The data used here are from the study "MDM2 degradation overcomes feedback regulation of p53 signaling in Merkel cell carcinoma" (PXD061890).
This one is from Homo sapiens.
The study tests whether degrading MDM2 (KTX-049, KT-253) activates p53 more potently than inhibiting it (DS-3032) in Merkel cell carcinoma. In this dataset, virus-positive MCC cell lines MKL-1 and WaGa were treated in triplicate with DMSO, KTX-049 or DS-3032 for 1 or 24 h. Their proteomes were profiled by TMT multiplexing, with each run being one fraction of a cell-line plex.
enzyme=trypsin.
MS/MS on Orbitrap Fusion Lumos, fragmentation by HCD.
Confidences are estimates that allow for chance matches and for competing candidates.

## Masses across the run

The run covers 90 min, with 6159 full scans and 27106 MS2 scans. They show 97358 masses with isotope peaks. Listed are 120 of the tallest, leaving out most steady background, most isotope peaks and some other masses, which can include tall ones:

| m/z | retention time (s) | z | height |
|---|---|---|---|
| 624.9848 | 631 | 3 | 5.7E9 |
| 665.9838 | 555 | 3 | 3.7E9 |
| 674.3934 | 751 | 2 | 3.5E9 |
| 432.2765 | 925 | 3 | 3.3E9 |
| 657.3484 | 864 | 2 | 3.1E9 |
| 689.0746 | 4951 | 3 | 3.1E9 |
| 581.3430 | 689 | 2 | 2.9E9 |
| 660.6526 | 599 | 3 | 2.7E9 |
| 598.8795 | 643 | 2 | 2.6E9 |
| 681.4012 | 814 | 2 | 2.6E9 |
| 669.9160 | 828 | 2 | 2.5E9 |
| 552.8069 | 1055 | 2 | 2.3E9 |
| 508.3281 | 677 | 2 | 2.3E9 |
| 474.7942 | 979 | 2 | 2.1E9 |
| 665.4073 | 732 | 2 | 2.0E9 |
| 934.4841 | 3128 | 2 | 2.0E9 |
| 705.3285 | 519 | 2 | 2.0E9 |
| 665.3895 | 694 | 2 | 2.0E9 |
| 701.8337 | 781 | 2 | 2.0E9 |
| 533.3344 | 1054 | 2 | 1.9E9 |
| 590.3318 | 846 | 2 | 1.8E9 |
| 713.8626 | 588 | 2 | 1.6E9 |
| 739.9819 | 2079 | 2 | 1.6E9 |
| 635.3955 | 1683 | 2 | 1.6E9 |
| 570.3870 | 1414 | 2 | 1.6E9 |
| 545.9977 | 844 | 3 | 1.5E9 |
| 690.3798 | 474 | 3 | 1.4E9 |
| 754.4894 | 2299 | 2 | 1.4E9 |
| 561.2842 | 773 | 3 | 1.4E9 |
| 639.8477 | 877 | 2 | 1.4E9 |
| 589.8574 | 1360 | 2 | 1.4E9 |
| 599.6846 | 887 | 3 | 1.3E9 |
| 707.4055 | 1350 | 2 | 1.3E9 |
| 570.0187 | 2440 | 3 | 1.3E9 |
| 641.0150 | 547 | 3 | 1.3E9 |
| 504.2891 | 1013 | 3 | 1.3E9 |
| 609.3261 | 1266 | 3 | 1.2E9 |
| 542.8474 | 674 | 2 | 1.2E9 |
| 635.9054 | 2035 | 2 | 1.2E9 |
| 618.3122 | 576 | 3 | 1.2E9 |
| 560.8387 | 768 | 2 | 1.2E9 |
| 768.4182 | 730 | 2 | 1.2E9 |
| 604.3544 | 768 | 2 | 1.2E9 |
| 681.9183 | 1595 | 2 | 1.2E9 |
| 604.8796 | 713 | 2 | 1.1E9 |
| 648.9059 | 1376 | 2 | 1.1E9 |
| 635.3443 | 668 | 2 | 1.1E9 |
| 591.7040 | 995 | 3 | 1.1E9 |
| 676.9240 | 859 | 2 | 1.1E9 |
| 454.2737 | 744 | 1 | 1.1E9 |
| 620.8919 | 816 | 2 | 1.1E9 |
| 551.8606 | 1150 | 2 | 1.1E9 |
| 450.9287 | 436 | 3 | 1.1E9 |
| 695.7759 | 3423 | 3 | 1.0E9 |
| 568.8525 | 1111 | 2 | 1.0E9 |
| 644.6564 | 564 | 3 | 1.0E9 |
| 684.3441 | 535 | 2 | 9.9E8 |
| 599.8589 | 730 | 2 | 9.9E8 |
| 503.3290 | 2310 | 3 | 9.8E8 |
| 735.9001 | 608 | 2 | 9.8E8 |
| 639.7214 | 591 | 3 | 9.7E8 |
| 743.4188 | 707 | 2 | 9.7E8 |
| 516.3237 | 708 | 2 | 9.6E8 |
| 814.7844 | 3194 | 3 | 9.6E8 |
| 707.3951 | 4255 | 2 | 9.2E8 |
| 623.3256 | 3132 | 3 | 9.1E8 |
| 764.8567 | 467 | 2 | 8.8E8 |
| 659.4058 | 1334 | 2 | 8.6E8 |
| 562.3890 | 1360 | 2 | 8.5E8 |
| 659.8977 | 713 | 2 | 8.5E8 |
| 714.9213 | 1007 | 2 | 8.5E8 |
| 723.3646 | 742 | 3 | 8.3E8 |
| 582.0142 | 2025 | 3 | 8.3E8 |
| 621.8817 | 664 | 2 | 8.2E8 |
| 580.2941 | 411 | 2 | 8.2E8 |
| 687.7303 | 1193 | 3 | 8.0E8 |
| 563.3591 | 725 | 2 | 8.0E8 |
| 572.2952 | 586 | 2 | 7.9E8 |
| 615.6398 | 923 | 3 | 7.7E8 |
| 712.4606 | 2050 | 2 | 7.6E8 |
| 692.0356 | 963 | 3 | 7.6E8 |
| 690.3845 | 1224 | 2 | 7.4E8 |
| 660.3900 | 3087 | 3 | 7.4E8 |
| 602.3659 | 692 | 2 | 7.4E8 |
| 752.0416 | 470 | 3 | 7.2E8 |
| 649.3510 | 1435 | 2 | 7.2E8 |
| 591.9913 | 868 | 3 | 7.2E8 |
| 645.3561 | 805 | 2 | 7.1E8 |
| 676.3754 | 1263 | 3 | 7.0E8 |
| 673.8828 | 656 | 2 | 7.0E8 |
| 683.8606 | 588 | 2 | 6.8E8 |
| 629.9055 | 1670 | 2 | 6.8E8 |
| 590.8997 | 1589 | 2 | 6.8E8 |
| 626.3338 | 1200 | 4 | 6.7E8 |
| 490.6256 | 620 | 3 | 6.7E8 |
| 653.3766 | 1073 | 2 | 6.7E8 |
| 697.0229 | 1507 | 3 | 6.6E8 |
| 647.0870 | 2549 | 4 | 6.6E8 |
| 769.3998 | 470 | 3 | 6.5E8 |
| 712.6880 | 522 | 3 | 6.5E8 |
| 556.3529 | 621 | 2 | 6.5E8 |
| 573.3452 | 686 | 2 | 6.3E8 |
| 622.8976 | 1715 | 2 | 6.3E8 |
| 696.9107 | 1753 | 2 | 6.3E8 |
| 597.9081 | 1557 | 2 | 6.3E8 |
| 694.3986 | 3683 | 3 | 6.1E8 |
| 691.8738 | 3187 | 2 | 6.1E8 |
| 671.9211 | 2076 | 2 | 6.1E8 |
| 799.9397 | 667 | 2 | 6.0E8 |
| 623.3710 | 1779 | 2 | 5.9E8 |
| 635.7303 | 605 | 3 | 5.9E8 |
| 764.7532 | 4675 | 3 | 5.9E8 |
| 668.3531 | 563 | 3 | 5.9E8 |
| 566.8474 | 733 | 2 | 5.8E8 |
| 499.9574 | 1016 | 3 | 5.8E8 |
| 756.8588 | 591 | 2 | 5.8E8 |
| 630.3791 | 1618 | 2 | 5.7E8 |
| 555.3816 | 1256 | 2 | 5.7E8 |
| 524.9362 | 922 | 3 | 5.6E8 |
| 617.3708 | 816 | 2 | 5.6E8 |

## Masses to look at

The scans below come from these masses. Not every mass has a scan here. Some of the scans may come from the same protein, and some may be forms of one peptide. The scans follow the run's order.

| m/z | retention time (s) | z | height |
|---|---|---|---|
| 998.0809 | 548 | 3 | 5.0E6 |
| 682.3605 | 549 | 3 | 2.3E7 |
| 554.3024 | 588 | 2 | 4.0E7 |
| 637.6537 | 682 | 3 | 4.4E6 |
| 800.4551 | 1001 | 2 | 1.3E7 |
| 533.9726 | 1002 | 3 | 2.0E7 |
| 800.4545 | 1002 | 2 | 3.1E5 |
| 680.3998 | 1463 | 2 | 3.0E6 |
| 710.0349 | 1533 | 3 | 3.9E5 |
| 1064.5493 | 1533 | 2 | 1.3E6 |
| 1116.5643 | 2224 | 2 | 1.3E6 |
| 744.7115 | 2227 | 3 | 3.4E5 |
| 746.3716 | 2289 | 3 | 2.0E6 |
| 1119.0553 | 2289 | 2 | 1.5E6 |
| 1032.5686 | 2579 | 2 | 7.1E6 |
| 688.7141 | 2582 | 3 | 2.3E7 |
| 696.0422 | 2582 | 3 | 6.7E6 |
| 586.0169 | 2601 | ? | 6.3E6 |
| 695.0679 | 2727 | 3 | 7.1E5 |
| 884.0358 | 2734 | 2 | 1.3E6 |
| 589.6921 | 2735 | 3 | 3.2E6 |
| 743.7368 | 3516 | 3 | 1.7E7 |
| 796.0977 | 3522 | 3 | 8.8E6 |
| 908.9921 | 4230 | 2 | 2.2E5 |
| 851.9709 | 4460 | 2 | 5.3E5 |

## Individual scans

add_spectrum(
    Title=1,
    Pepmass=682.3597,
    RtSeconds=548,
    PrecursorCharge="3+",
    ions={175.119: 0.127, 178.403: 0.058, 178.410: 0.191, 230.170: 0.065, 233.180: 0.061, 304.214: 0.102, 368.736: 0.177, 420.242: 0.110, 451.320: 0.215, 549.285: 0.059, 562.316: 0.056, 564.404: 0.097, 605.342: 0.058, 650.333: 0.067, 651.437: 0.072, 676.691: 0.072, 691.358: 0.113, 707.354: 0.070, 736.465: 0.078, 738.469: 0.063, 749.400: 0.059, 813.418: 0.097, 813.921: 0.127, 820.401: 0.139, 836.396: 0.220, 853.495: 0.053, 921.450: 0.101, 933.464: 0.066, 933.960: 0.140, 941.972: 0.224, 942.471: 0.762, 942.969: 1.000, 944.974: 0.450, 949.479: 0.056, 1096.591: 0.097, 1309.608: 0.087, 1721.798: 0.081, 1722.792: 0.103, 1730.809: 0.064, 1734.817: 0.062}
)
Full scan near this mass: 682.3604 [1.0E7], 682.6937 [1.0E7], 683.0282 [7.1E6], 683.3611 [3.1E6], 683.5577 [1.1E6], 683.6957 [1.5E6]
Best candidate: [TMTpro]-DETGELSSADEK[TMTpro]R, confident
Fragment assignments:
* 175.119 = y1
* 304.214 = y2(2+)
* 368.736 = y3(2+)
* 420.242 = b1
* 549.285 = b2
* 605.342 = y8(2+)
* 650.333 = b3
* 676.691 = parent-NH3(3+)
* 707.354 = b4
* 736.465 = y3
* 813.418 = y12(2+)
* 813.921 = y12(2+) M+1
* 836.396 = b5
* 949.479 = b6
* 1096.591 = y7
* 1309.608 = b10

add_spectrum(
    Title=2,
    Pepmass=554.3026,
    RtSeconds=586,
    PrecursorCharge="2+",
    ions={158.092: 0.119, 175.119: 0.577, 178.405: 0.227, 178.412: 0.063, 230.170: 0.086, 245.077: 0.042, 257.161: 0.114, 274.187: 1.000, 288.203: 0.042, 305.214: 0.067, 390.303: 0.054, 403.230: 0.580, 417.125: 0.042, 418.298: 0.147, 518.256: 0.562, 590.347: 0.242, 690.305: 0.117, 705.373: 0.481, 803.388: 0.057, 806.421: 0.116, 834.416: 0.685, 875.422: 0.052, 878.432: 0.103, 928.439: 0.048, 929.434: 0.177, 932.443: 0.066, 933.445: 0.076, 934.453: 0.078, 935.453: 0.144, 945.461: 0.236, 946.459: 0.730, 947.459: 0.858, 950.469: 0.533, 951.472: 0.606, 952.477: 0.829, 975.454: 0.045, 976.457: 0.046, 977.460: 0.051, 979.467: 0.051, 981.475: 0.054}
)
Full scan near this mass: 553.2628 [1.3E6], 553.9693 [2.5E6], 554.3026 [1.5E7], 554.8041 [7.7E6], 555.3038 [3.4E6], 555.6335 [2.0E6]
Best candidate: [TMTpro]-LGDDEVR, confident
Fragment assignments:
* 158.092 = y1-NH3
* 175.119 = y1
* 245.077 = DE internal
* 257.161 = y2-NH3
* 274.187 = y2
* 305.214 = tag ion
* 390.303 = a1
* 403.230 = y3
* 417.125 = GDDE internal
* 418.298 = b1
* 518.256 = y4
* 590.347 = b3
* 690.305 = y6
* 705.373 = b4
* 806.421 = a5
* 834.416 = b5

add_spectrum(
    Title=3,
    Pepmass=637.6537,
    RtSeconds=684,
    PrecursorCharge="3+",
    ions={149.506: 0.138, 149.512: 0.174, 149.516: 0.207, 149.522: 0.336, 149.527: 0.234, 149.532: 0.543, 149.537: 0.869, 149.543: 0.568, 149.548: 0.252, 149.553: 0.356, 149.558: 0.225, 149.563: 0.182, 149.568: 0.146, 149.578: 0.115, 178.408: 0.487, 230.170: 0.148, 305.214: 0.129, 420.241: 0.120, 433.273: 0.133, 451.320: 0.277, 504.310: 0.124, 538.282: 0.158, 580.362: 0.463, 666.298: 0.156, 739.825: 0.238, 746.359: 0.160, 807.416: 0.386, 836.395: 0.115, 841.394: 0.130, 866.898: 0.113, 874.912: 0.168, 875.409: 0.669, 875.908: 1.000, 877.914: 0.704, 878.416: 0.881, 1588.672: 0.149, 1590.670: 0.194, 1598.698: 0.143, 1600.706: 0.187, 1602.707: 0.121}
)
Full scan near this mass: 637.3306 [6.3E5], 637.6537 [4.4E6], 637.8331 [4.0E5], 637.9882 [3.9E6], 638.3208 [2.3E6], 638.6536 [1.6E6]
Best candidate: [TMTpro]-DETGELSSADEK[TMTpro], carrying a sodium ion in place of a proton (+21.982 Da) at an undetermined site, tentative
Fragment assignments:
* 305.214 = tag ion
* 420.241 = b1
* 451.320 = y1
* 538.282 = y7(2+)
* 580.362 = y2
* 746.359 = y11(2+)
* 836.395 = b5

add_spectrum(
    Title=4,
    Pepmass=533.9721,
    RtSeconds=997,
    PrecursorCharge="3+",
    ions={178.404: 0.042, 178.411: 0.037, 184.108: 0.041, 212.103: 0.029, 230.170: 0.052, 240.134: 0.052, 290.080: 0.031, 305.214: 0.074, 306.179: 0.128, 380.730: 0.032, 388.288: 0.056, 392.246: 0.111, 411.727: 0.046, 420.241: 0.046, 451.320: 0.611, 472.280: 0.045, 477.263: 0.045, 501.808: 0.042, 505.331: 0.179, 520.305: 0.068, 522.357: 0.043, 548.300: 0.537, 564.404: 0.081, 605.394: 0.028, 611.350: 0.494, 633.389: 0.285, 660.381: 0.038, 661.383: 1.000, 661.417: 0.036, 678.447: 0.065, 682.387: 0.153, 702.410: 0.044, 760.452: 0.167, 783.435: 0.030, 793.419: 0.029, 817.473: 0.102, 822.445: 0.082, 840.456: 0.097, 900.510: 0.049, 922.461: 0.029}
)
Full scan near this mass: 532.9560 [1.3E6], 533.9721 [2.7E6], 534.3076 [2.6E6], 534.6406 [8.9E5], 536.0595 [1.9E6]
Best candidate: [TMTpro]-DGALVGTAC[Carbamidomethyl]K[TMTpro], confident
Fragment assignments:
* 305.214 = tag ion
* 306.179 = y2(2+)
* 392.246 = a1
* 411.727 = y5-H2O(2+)
* 420.241 = b1
* 451.320 = y1
* 477.263 = b2
* 520.305 = a3
* 548.300 = b3
* 611.350 = y2
* 633.389 = a4
* 661.383 = b4
* 682.387 = y3
* 760.452 = b5
* 783.435 = y4
* 817.473 = b6
* 822.445 = y5-H2O
* 840.456 = y5
* 900.510 = b7-H2O

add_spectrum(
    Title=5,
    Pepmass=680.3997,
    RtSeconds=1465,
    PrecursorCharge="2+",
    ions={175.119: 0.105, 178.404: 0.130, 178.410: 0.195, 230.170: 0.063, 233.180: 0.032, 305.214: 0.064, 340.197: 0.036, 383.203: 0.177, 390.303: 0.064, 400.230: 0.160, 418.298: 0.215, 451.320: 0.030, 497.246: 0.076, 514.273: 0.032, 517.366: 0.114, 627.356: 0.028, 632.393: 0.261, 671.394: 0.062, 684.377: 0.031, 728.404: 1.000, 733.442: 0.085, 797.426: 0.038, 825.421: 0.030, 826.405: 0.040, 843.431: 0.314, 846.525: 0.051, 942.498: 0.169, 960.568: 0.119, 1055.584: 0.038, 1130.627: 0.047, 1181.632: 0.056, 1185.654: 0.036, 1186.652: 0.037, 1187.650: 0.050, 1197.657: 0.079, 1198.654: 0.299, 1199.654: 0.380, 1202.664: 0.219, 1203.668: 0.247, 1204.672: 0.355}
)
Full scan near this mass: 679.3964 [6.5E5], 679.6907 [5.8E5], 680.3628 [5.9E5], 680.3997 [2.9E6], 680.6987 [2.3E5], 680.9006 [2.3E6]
Best candidate: [TMTpro]-LVN[Deamidated]TINPGAR, confident
Fragment assignments:
* 175.119 = y1
* 305.214 = tag ion
* 383.203 = y4-NH3
* 390.303 = a1
* 400.230 = y4
* 418.298 = b1
* 497.246 = y5-NH3
* 514.273 = y5
* 517.366 = b2
* 627.356 = y6
* 632.393 = b3
* 671.394 = parent-H2O(2+)
* 728.404 = y7
* 733.442 = b4
* 825.421 = y8-H2O
* 826.405 = y8-NH3
* 843.431 = y8
* 846.525 = b5
* 942.498 = y9
* 960.568 = b6

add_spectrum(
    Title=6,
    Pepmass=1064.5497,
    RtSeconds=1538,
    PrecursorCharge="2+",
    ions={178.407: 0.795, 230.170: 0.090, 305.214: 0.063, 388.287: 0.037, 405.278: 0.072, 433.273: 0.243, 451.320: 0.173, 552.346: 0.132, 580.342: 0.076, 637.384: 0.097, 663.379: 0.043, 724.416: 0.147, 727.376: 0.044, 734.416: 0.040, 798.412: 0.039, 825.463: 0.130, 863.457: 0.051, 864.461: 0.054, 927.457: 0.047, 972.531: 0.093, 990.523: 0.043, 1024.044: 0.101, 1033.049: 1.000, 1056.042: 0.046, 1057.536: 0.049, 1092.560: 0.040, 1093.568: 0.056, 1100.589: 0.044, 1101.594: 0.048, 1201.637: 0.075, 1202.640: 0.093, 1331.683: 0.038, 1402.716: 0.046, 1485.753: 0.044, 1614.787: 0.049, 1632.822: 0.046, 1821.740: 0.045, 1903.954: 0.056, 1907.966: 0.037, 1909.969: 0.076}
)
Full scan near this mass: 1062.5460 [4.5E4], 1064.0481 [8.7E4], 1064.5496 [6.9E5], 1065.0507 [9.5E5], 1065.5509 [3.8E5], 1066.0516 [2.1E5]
Best candidate: [TMTpro]-QFM[Oxidation]AETQFTSGEK[TMTpro], confident
Fragment assignments:
* 305.214 = tag ion
* 405.278 = a1
* 433.273 = b1
* 451.320 = y1
* 552.346 = a2
* 580.342 = b2
* 637.384 = y3
* 663.379 = b3-CH4SO
* 724.416 = y4
* 727.376 = b3
* 734.416 = b4-CH4SO
* 798.412 = b4
* 825.463 = y5
* 863.457 = b5-CH4SO
* 864.461 = b5-CH4SO M+1
* 927.457 = b5
* 972.531 = y6
* 1056.042 = parent-NH3(2+)
* 1092.560 = b7-CH4SO
* 1100.589 = y7
* 1101.594 = y7 M+1
* 1201.637 = y8
* 1202.640 = y8 M+1

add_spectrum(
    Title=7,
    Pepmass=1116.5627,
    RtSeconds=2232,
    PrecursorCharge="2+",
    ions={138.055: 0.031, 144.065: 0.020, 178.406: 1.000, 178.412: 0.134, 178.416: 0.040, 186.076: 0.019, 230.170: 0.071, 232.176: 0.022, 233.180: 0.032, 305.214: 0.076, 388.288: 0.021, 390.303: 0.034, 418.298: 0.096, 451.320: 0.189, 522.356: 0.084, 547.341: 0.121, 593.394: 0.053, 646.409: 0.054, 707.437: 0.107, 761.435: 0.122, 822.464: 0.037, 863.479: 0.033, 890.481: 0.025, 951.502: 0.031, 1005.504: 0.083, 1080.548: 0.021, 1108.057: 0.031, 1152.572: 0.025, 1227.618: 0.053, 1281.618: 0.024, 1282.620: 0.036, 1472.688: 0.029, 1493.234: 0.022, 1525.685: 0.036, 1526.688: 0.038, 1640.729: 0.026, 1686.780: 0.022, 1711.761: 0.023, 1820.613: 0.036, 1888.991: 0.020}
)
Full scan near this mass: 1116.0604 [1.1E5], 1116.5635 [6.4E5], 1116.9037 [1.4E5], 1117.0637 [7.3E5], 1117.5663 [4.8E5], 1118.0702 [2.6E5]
Best candidate: [TMTpro]-LEVDEDFEEDNAAK[TMTpro], confident
Fragment assignments:
* 305.214 = tag ion
* 390.303 = a1
* 418.298 = b1
* 451.320 = y1
* 522.356 = y2
* 547.341 = b2
* 593.394 = y3
* 646.409 = b3
* 707.437 = y4
* 761.435 = b4
* 822.464 = y5
* 890.481 = b5
* 951.502 = y6
* 1005.504 = b6
* 1080.548 = y7
* 1108.057 = parent-NH3(2+)
* 1152.572 = b7
* 1227.618 = y8
* 1281.618 = b8
* 1282.620 = b8 M+1
* 1525.685 = b10
* 1526.688 = b10 M+1

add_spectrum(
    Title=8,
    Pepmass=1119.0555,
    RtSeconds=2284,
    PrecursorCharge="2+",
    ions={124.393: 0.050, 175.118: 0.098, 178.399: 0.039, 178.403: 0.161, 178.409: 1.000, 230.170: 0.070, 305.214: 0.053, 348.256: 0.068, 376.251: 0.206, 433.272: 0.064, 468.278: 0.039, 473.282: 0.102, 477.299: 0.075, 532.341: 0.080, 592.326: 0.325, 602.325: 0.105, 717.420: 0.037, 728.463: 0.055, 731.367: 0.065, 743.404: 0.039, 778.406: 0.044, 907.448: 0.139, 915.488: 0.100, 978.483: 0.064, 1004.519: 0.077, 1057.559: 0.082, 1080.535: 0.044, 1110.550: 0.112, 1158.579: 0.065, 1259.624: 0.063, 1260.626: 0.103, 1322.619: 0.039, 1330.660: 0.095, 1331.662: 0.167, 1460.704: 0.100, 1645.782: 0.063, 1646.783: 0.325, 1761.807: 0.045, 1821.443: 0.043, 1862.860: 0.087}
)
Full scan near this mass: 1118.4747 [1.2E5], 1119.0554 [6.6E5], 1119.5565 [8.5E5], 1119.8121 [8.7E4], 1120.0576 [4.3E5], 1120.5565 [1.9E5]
Best candidate: [TMTpro]-ATDWEATNEAIEEQVAR, confident
Fragment assignments:
* 175.118 = y1
* 305.214 = tag ion
* 348.256 = a1
* 376.251 = b1
* 473.282 = y4
* 477.299 = b2
* 592.326 = b3
* 602.325 = y5
* 731.367 = y6
* 778.406 = b4
* 907.448 = b5
* 915.488 = y8
* 978.483 = b6
* 1110.550 = parent-NH3(2+)
* 1158.579 = y10
* 1259.624 = y11
* 1322.619 = b9
* 1330.660 = y12
* 1645.782 = y14

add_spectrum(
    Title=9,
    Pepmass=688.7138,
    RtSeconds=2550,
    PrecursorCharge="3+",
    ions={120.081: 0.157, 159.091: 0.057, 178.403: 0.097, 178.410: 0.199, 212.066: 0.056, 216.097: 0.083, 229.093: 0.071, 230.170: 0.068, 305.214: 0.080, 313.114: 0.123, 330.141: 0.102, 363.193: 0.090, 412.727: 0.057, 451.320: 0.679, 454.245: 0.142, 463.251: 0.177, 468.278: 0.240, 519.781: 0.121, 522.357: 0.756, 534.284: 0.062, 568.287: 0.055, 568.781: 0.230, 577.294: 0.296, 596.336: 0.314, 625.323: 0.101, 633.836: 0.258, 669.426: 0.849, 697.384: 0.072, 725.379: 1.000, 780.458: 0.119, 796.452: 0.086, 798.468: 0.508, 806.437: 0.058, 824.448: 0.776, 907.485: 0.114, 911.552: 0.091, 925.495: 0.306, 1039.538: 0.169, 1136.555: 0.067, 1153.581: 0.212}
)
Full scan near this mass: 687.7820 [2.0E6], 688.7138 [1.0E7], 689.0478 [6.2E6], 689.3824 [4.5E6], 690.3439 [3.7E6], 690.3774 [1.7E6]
Best candidate: [TMTpro]-YQEVTNNLEFAK[TMTpro], confident
Fragment assignments:
* 120.081 = imm(F)
* 216.097 = TN internal
* 229.093 = NN internal
* 305.214 = tag ion
* 330.141 = TNN internal
* 451.320 = y1
* 468.278 = b1
* 522.357 = y2
* 596.336 = b2
* 669.426 = y3
* 697.384 = a3
* 725.379 = b3
* 780.458 = y4-H2O
* 796.452 = a4
* 798.468 = y4
* 806.437 = b4-H2O
* 824.448 = b4
* 907.485 = b5-H2O
* 911.552 = y5
* 925.495 = b5
* 1039.538 = b6
* 1136.555 = b7-NH3
* 1153.581 = b7

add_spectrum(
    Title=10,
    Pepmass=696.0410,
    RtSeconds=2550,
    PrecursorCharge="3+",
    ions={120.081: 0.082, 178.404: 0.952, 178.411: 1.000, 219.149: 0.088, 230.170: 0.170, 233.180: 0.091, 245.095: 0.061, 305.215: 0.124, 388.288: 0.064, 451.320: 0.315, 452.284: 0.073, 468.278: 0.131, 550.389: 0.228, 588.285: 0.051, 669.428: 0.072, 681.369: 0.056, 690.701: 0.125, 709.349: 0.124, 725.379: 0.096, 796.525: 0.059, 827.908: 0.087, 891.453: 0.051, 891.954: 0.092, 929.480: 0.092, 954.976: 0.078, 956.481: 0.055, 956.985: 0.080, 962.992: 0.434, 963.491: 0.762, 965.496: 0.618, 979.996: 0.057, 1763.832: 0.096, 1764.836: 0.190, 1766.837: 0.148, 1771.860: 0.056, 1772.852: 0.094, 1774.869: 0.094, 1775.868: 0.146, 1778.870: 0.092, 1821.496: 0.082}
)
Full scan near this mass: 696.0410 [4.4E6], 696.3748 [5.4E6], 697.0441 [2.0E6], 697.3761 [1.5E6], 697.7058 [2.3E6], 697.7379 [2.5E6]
Best candidate: [TMTpro]-YQEVTNNLEFAK[TMTpro], carrying a sodium ion in place of a proton (+21.982 Da) at an undetermined site, tentative
Fragment assignments:
* 120.081 = imm(F)
* 305.215 = tag ion
* 451.320 = y1
* 468.278 = b1
* 669.428 = y3
* 681.369 = y9(2+)
* 725.379 = b3

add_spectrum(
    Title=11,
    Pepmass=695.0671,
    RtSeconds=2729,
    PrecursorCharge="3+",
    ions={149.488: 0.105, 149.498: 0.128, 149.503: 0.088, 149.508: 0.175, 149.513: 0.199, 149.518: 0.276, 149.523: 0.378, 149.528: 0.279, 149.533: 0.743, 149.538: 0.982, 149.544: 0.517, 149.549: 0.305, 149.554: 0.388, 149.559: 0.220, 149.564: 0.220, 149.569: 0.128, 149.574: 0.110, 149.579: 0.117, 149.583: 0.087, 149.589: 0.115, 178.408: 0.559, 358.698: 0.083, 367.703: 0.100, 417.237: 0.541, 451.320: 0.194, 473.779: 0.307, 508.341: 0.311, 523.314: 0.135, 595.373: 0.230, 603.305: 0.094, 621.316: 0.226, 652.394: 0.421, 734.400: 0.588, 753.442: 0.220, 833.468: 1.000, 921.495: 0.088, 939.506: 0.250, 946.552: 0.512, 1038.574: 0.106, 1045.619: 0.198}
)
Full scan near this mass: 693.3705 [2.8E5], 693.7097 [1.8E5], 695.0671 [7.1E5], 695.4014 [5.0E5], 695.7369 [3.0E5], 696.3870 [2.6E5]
Best candidate: [TMTpro]-DNSIVIVVGETGSGK[TMTpro], confident
Fragment assignments:
* 451.320 = y1
* 508.341 = y2
* 595.373 = y3
* 603.305 = b3-H2O
* 621.316 = b3
* 652.394 = y4
* 734.400 = b4
* 753.442 = y5
* 833.468 = b5
* 921.495 = y7-H2O
* 939.506 = y7
* 946.552 = b6
* 1038.574 = y8
* 1045.619 = b7

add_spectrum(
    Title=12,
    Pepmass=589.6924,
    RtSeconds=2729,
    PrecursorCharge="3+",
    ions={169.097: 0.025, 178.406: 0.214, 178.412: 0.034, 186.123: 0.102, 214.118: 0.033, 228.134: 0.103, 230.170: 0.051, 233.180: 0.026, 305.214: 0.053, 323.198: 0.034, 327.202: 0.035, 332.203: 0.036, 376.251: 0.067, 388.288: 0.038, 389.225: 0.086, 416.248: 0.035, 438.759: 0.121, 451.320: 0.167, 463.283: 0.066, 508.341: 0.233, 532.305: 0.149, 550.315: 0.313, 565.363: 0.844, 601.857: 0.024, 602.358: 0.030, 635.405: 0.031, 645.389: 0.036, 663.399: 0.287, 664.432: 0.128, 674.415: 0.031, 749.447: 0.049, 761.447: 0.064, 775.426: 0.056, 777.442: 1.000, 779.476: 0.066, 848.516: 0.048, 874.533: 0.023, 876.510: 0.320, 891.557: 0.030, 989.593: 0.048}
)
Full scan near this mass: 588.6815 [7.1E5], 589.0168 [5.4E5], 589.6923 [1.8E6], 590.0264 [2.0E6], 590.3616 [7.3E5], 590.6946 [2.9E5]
Best candidate: [TMTpro]-ASSLNVLNVGGK[TMTpro], confident
Fragment assignments:
* 186.123 = NV-CO internal
* 214.118 = NV internal
* 228.134 = LN internal
* 305.214 = tag ion
* 327.202 = LNV internal
* 376.251 = b1
* 451.320 = y1
* 463.283 = b2
* 508.341 = y2
* 532.305 = b3-H2O
* 550.315 = b3
* 565.363 = y3
* 635.405 = a4
* 645.389 = b4-H2O
* 663.399 = b4
* 664.432 = y4
* 749.447 = a5
* 761.447 = y5-NH3
* 777.442 = b5
* 848.516 = a6
* 874.533 = y6-NH3
* 876.510 = b6
* 891.557 = y6
* 989.593 = b7

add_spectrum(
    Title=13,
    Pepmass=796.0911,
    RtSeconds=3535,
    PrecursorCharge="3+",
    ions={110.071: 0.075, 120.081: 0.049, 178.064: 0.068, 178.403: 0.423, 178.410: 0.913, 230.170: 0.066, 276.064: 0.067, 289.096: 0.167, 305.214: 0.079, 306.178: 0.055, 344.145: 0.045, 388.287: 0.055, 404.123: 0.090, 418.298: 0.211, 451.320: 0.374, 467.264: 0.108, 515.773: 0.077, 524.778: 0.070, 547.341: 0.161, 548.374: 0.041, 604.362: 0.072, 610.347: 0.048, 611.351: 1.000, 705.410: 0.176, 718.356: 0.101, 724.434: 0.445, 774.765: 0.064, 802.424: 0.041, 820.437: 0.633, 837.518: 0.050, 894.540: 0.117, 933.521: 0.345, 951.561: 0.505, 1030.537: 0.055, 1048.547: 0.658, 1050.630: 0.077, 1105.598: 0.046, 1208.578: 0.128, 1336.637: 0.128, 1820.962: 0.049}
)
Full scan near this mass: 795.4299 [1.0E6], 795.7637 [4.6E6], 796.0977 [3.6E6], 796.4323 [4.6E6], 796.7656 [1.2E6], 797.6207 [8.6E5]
Best candidate: [TMTpro]-LEGTDLDC[Carbamidomethyl]QVGGLIC[Carbamidomethyl]K[TMTpro], confident
Fragment assignments:
* 276.064 = DC[Carbamidomethyl] internal
* 289.096 = C[Carbamidomethyl]Q internal
* 305.214 = tag ion
* 306.178 = y2(2+)
* 344.145 = DLD internal
* 404.123 = DC[Carbamidomethyl]Q internal
* 418.298 = b1
* 451.320 = y1
* 547.341 = b2
* 604.362 = b3
* 611.351 = y2
* 705.410 = b4
* 724.434 = y3
* 802.424 = b5-H2O
* 820.437 = b5
* 837.518 = y4
* 894.540 = y5
* 933.521 = b6
* 951.561 = y6
* 1030.537 = b7-H2O
* 1048.547 = b7
* 1050.630 = y7
* 1208.578 = b8
* 1336.637 = b9

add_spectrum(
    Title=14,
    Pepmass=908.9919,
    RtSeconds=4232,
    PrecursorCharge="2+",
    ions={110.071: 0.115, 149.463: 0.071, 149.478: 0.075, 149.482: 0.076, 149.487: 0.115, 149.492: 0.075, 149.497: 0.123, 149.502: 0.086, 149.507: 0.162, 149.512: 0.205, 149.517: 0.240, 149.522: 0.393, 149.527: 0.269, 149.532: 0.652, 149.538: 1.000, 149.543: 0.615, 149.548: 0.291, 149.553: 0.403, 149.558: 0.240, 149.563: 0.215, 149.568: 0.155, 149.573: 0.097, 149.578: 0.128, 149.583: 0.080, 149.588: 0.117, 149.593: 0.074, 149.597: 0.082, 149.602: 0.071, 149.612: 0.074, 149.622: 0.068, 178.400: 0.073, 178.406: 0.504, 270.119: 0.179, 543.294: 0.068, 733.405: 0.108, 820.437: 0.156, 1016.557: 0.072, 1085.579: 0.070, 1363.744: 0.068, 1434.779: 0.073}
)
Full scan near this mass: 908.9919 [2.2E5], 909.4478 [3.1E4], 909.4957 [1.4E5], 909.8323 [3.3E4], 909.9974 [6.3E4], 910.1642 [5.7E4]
Best candidate: [TMTpro]-EAIDSPVSFLALHN, fairly confident
Fragment assignments:
* 110.071 = imm(H)
* 270.119 = y2
* 733.405 = b4
* 820.437 = b5
* 1016.557 = b7
* 1085.579 = b8-H2O
* 1363.744 = b10
* 1434.779 = b11

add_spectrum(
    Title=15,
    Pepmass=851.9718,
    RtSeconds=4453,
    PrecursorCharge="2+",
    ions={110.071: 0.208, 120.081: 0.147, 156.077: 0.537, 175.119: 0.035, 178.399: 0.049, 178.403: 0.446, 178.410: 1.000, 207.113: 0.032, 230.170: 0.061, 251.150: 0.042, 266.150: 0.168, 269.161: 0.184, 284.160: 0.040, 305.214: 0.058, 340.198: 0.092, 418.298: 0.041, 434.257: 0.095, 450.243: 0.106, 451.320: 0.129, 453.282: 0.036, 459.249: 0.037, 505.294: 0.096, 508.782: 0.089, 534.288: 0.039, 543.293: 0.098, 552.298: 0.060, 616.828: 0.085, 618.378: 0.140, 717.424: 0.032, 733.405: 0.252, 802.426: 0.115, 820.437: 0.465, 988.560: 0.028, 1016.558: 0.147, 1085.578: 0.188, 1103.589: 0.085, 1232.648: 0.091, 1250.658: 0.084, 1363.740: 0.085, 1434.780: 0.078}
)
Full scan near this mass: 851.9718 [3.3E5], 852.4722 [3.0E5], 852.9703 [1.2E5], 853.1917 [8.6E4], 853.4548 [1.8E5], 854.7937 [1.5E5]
Against scan 14, this peptide measures about 114.04 Da lighter. Recurring here: that scan's b4, b5, b7, b10 and b11. Shifted by that mass: scan 14's y2 to 156.077 (y1 here).
Best candidate: [TMTpro]-EAIDSPVSFLALH, confident
Fragment assignments:
* 110.071 = imm(H)
* 120.081 = imm(F)
* 156.077 = y1
* 251.150 = y2-H2O
* 266.150 = SPV-H2O internal
* 269.161 = y2
* 284.160 = SPV internal
* 305.214 = tag ion
* 340.198 = y3
* 434.257 = b1
* 453.282 = y4
* 505.294 = b2
* 618.378 = b3
* 733.405 = b4
* 802.426 = b5-H2O
* 820.437 = b5
* 988.560 = a7
* 1016.558 = b7
* 1103.589 = b8
* 1232.648 = b9-H2O
* 1250.658 = b9
* 1363.740 = b10
* 1434.780 = b11

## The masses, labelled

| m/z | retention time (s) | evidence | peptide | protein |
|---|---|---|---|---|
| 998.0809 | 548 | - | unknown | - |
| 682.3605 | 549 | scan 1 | [TMTpro]-DETGELSSADEK[TMTpro]R | UPF1 |
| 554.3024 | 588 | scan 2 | [TMTpro]-LGDDEVR | CAPRIN1 |
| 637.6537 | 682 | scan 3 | [TMTpro]-DETGELSSADEK[TMTpro], carrying a sodium ion in place of a proton (+21.982 Da) at an undetermined site (only a guess) | UPF1, if the peptide is right |
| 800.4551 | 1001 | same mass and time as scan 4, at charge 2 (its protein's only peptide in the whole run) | [TMTpro]-DGALVGTAC[Carbamidomethyl]K[TMTpro] | CORO7 (rests on one peptide) |
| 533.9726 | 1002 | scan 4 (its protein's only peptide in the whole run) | [TMTpro]-DGALVGTAC[Carbamidomethyl]K[TMTpro] | CORO7 (rests on one peptide) |
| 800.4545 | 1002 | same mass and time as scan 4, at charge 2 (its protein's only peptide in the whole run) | [TMTpro]-DGALVGTAC[Carbamidomethyl]K[TMTpro] | CORO7 (rests on one peptide) |
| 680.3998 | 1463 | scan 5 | [TMTpro]-LVN[Deamidated]TINPGAR | UPF1 |
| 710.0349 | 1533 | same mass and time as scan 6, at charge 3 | [TMTpro]-QFM[Oxidation]AETQFTSGEK[TMTpro] | CAPRIN1 |
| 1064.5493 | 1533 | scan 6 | [TMTpro]-QFM[Oxidation]AETQFTSGEK[TMTpro] | CAPRIN1 |
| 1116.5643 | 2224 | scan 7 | [TMTpro]-LEVDEDFEEDNAAK[TMTpro] | DHX38 |
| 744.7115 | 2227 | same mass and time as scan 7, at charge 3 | [TMTpro]-LEVDEDFEEDNAAK[TMTpro] | DHX38 |
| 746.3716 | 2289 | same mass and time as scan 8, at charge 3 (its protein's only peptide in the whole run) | [TMTpro]-ATDWEATNEAIEEQVAR | OTUD5 (rests on one peptide) |
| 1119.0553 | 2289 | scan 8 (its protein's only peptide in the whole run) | [TMTpro]-ATDWEATNEAIEEQVAR | OTUD5 (rests on one peptide) |
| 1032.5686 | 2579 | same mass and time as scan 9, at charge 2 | [TMTpro]-YQEVTNNLEFAK[TMTpro] | CAPRIN1 |
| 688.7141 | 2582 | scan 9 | [TMTpro]-YQEVTNNLEFAK[TMTpro] | CAPRIN1 |
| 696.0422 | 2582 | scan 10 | [TMTpro]-YQEVTNNLEFAK[TMTpro] with a sodium ion in place of a proton (+21.982 Da) (unlocalised) (only a guess) | CAPRIN1, if the peptide is right |
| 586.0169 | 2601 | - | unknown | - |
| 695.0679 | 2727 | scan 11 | [TMTpro]-DNSIVIVVGETGSGK[TMTpro] | DHX38 |
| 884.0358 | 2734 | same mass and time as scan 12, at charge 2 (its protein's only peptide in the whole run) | [TMTpro]-ASSLNVLNVGGK[TMTpro] | KLC1 (or a close relative) (rests on one peptide) |
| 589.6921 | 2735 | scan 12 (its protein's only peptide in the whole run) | [TMTpro]-ASSLNVLNVGGK[TMTpro] | KLC1 (or a close relative) (rests on one peptide) |
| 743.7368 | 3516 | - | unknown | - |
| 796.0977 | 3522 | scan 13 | [TMTpro]-LEGTDLDC[Carbamidomethyl]QVGGLIC[Carbamidomethyl]K[TMTpro] | DHX38 |
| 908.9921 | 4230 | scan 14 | [TMTpro]-EAIDSPVSFLALHN | UPF1 |
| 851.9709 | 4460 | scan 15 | [TMTpro]-EAIDSPVSFLALH | UPF1 |

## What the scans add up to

- Scans 1, 5, 14 and 15: 4 peptides of Regulator of nonsense transcripts 1 (UPF1, Q92900). These scans cover residues 561-574, 593-605 and 930-939 of its 1129 residues. Scan 3 may belong here too.
- Scans 2, 6 and 9: 3 peptides of Caprin-1 (CAPRIN1, Q14444). These scans cover residues 99-110, 159-165 and 298-310 of its 709 residues. Scan 10 may belong here too.
- Scans 7, 11 and 13: 3 peptides of Pre-mRNA-splicing factor ATP-dependent RNA helicase PRP16 (DHX38, Q92620). These scans cover residues 13-28, 391-404 and 547-561 of its 1227 residues.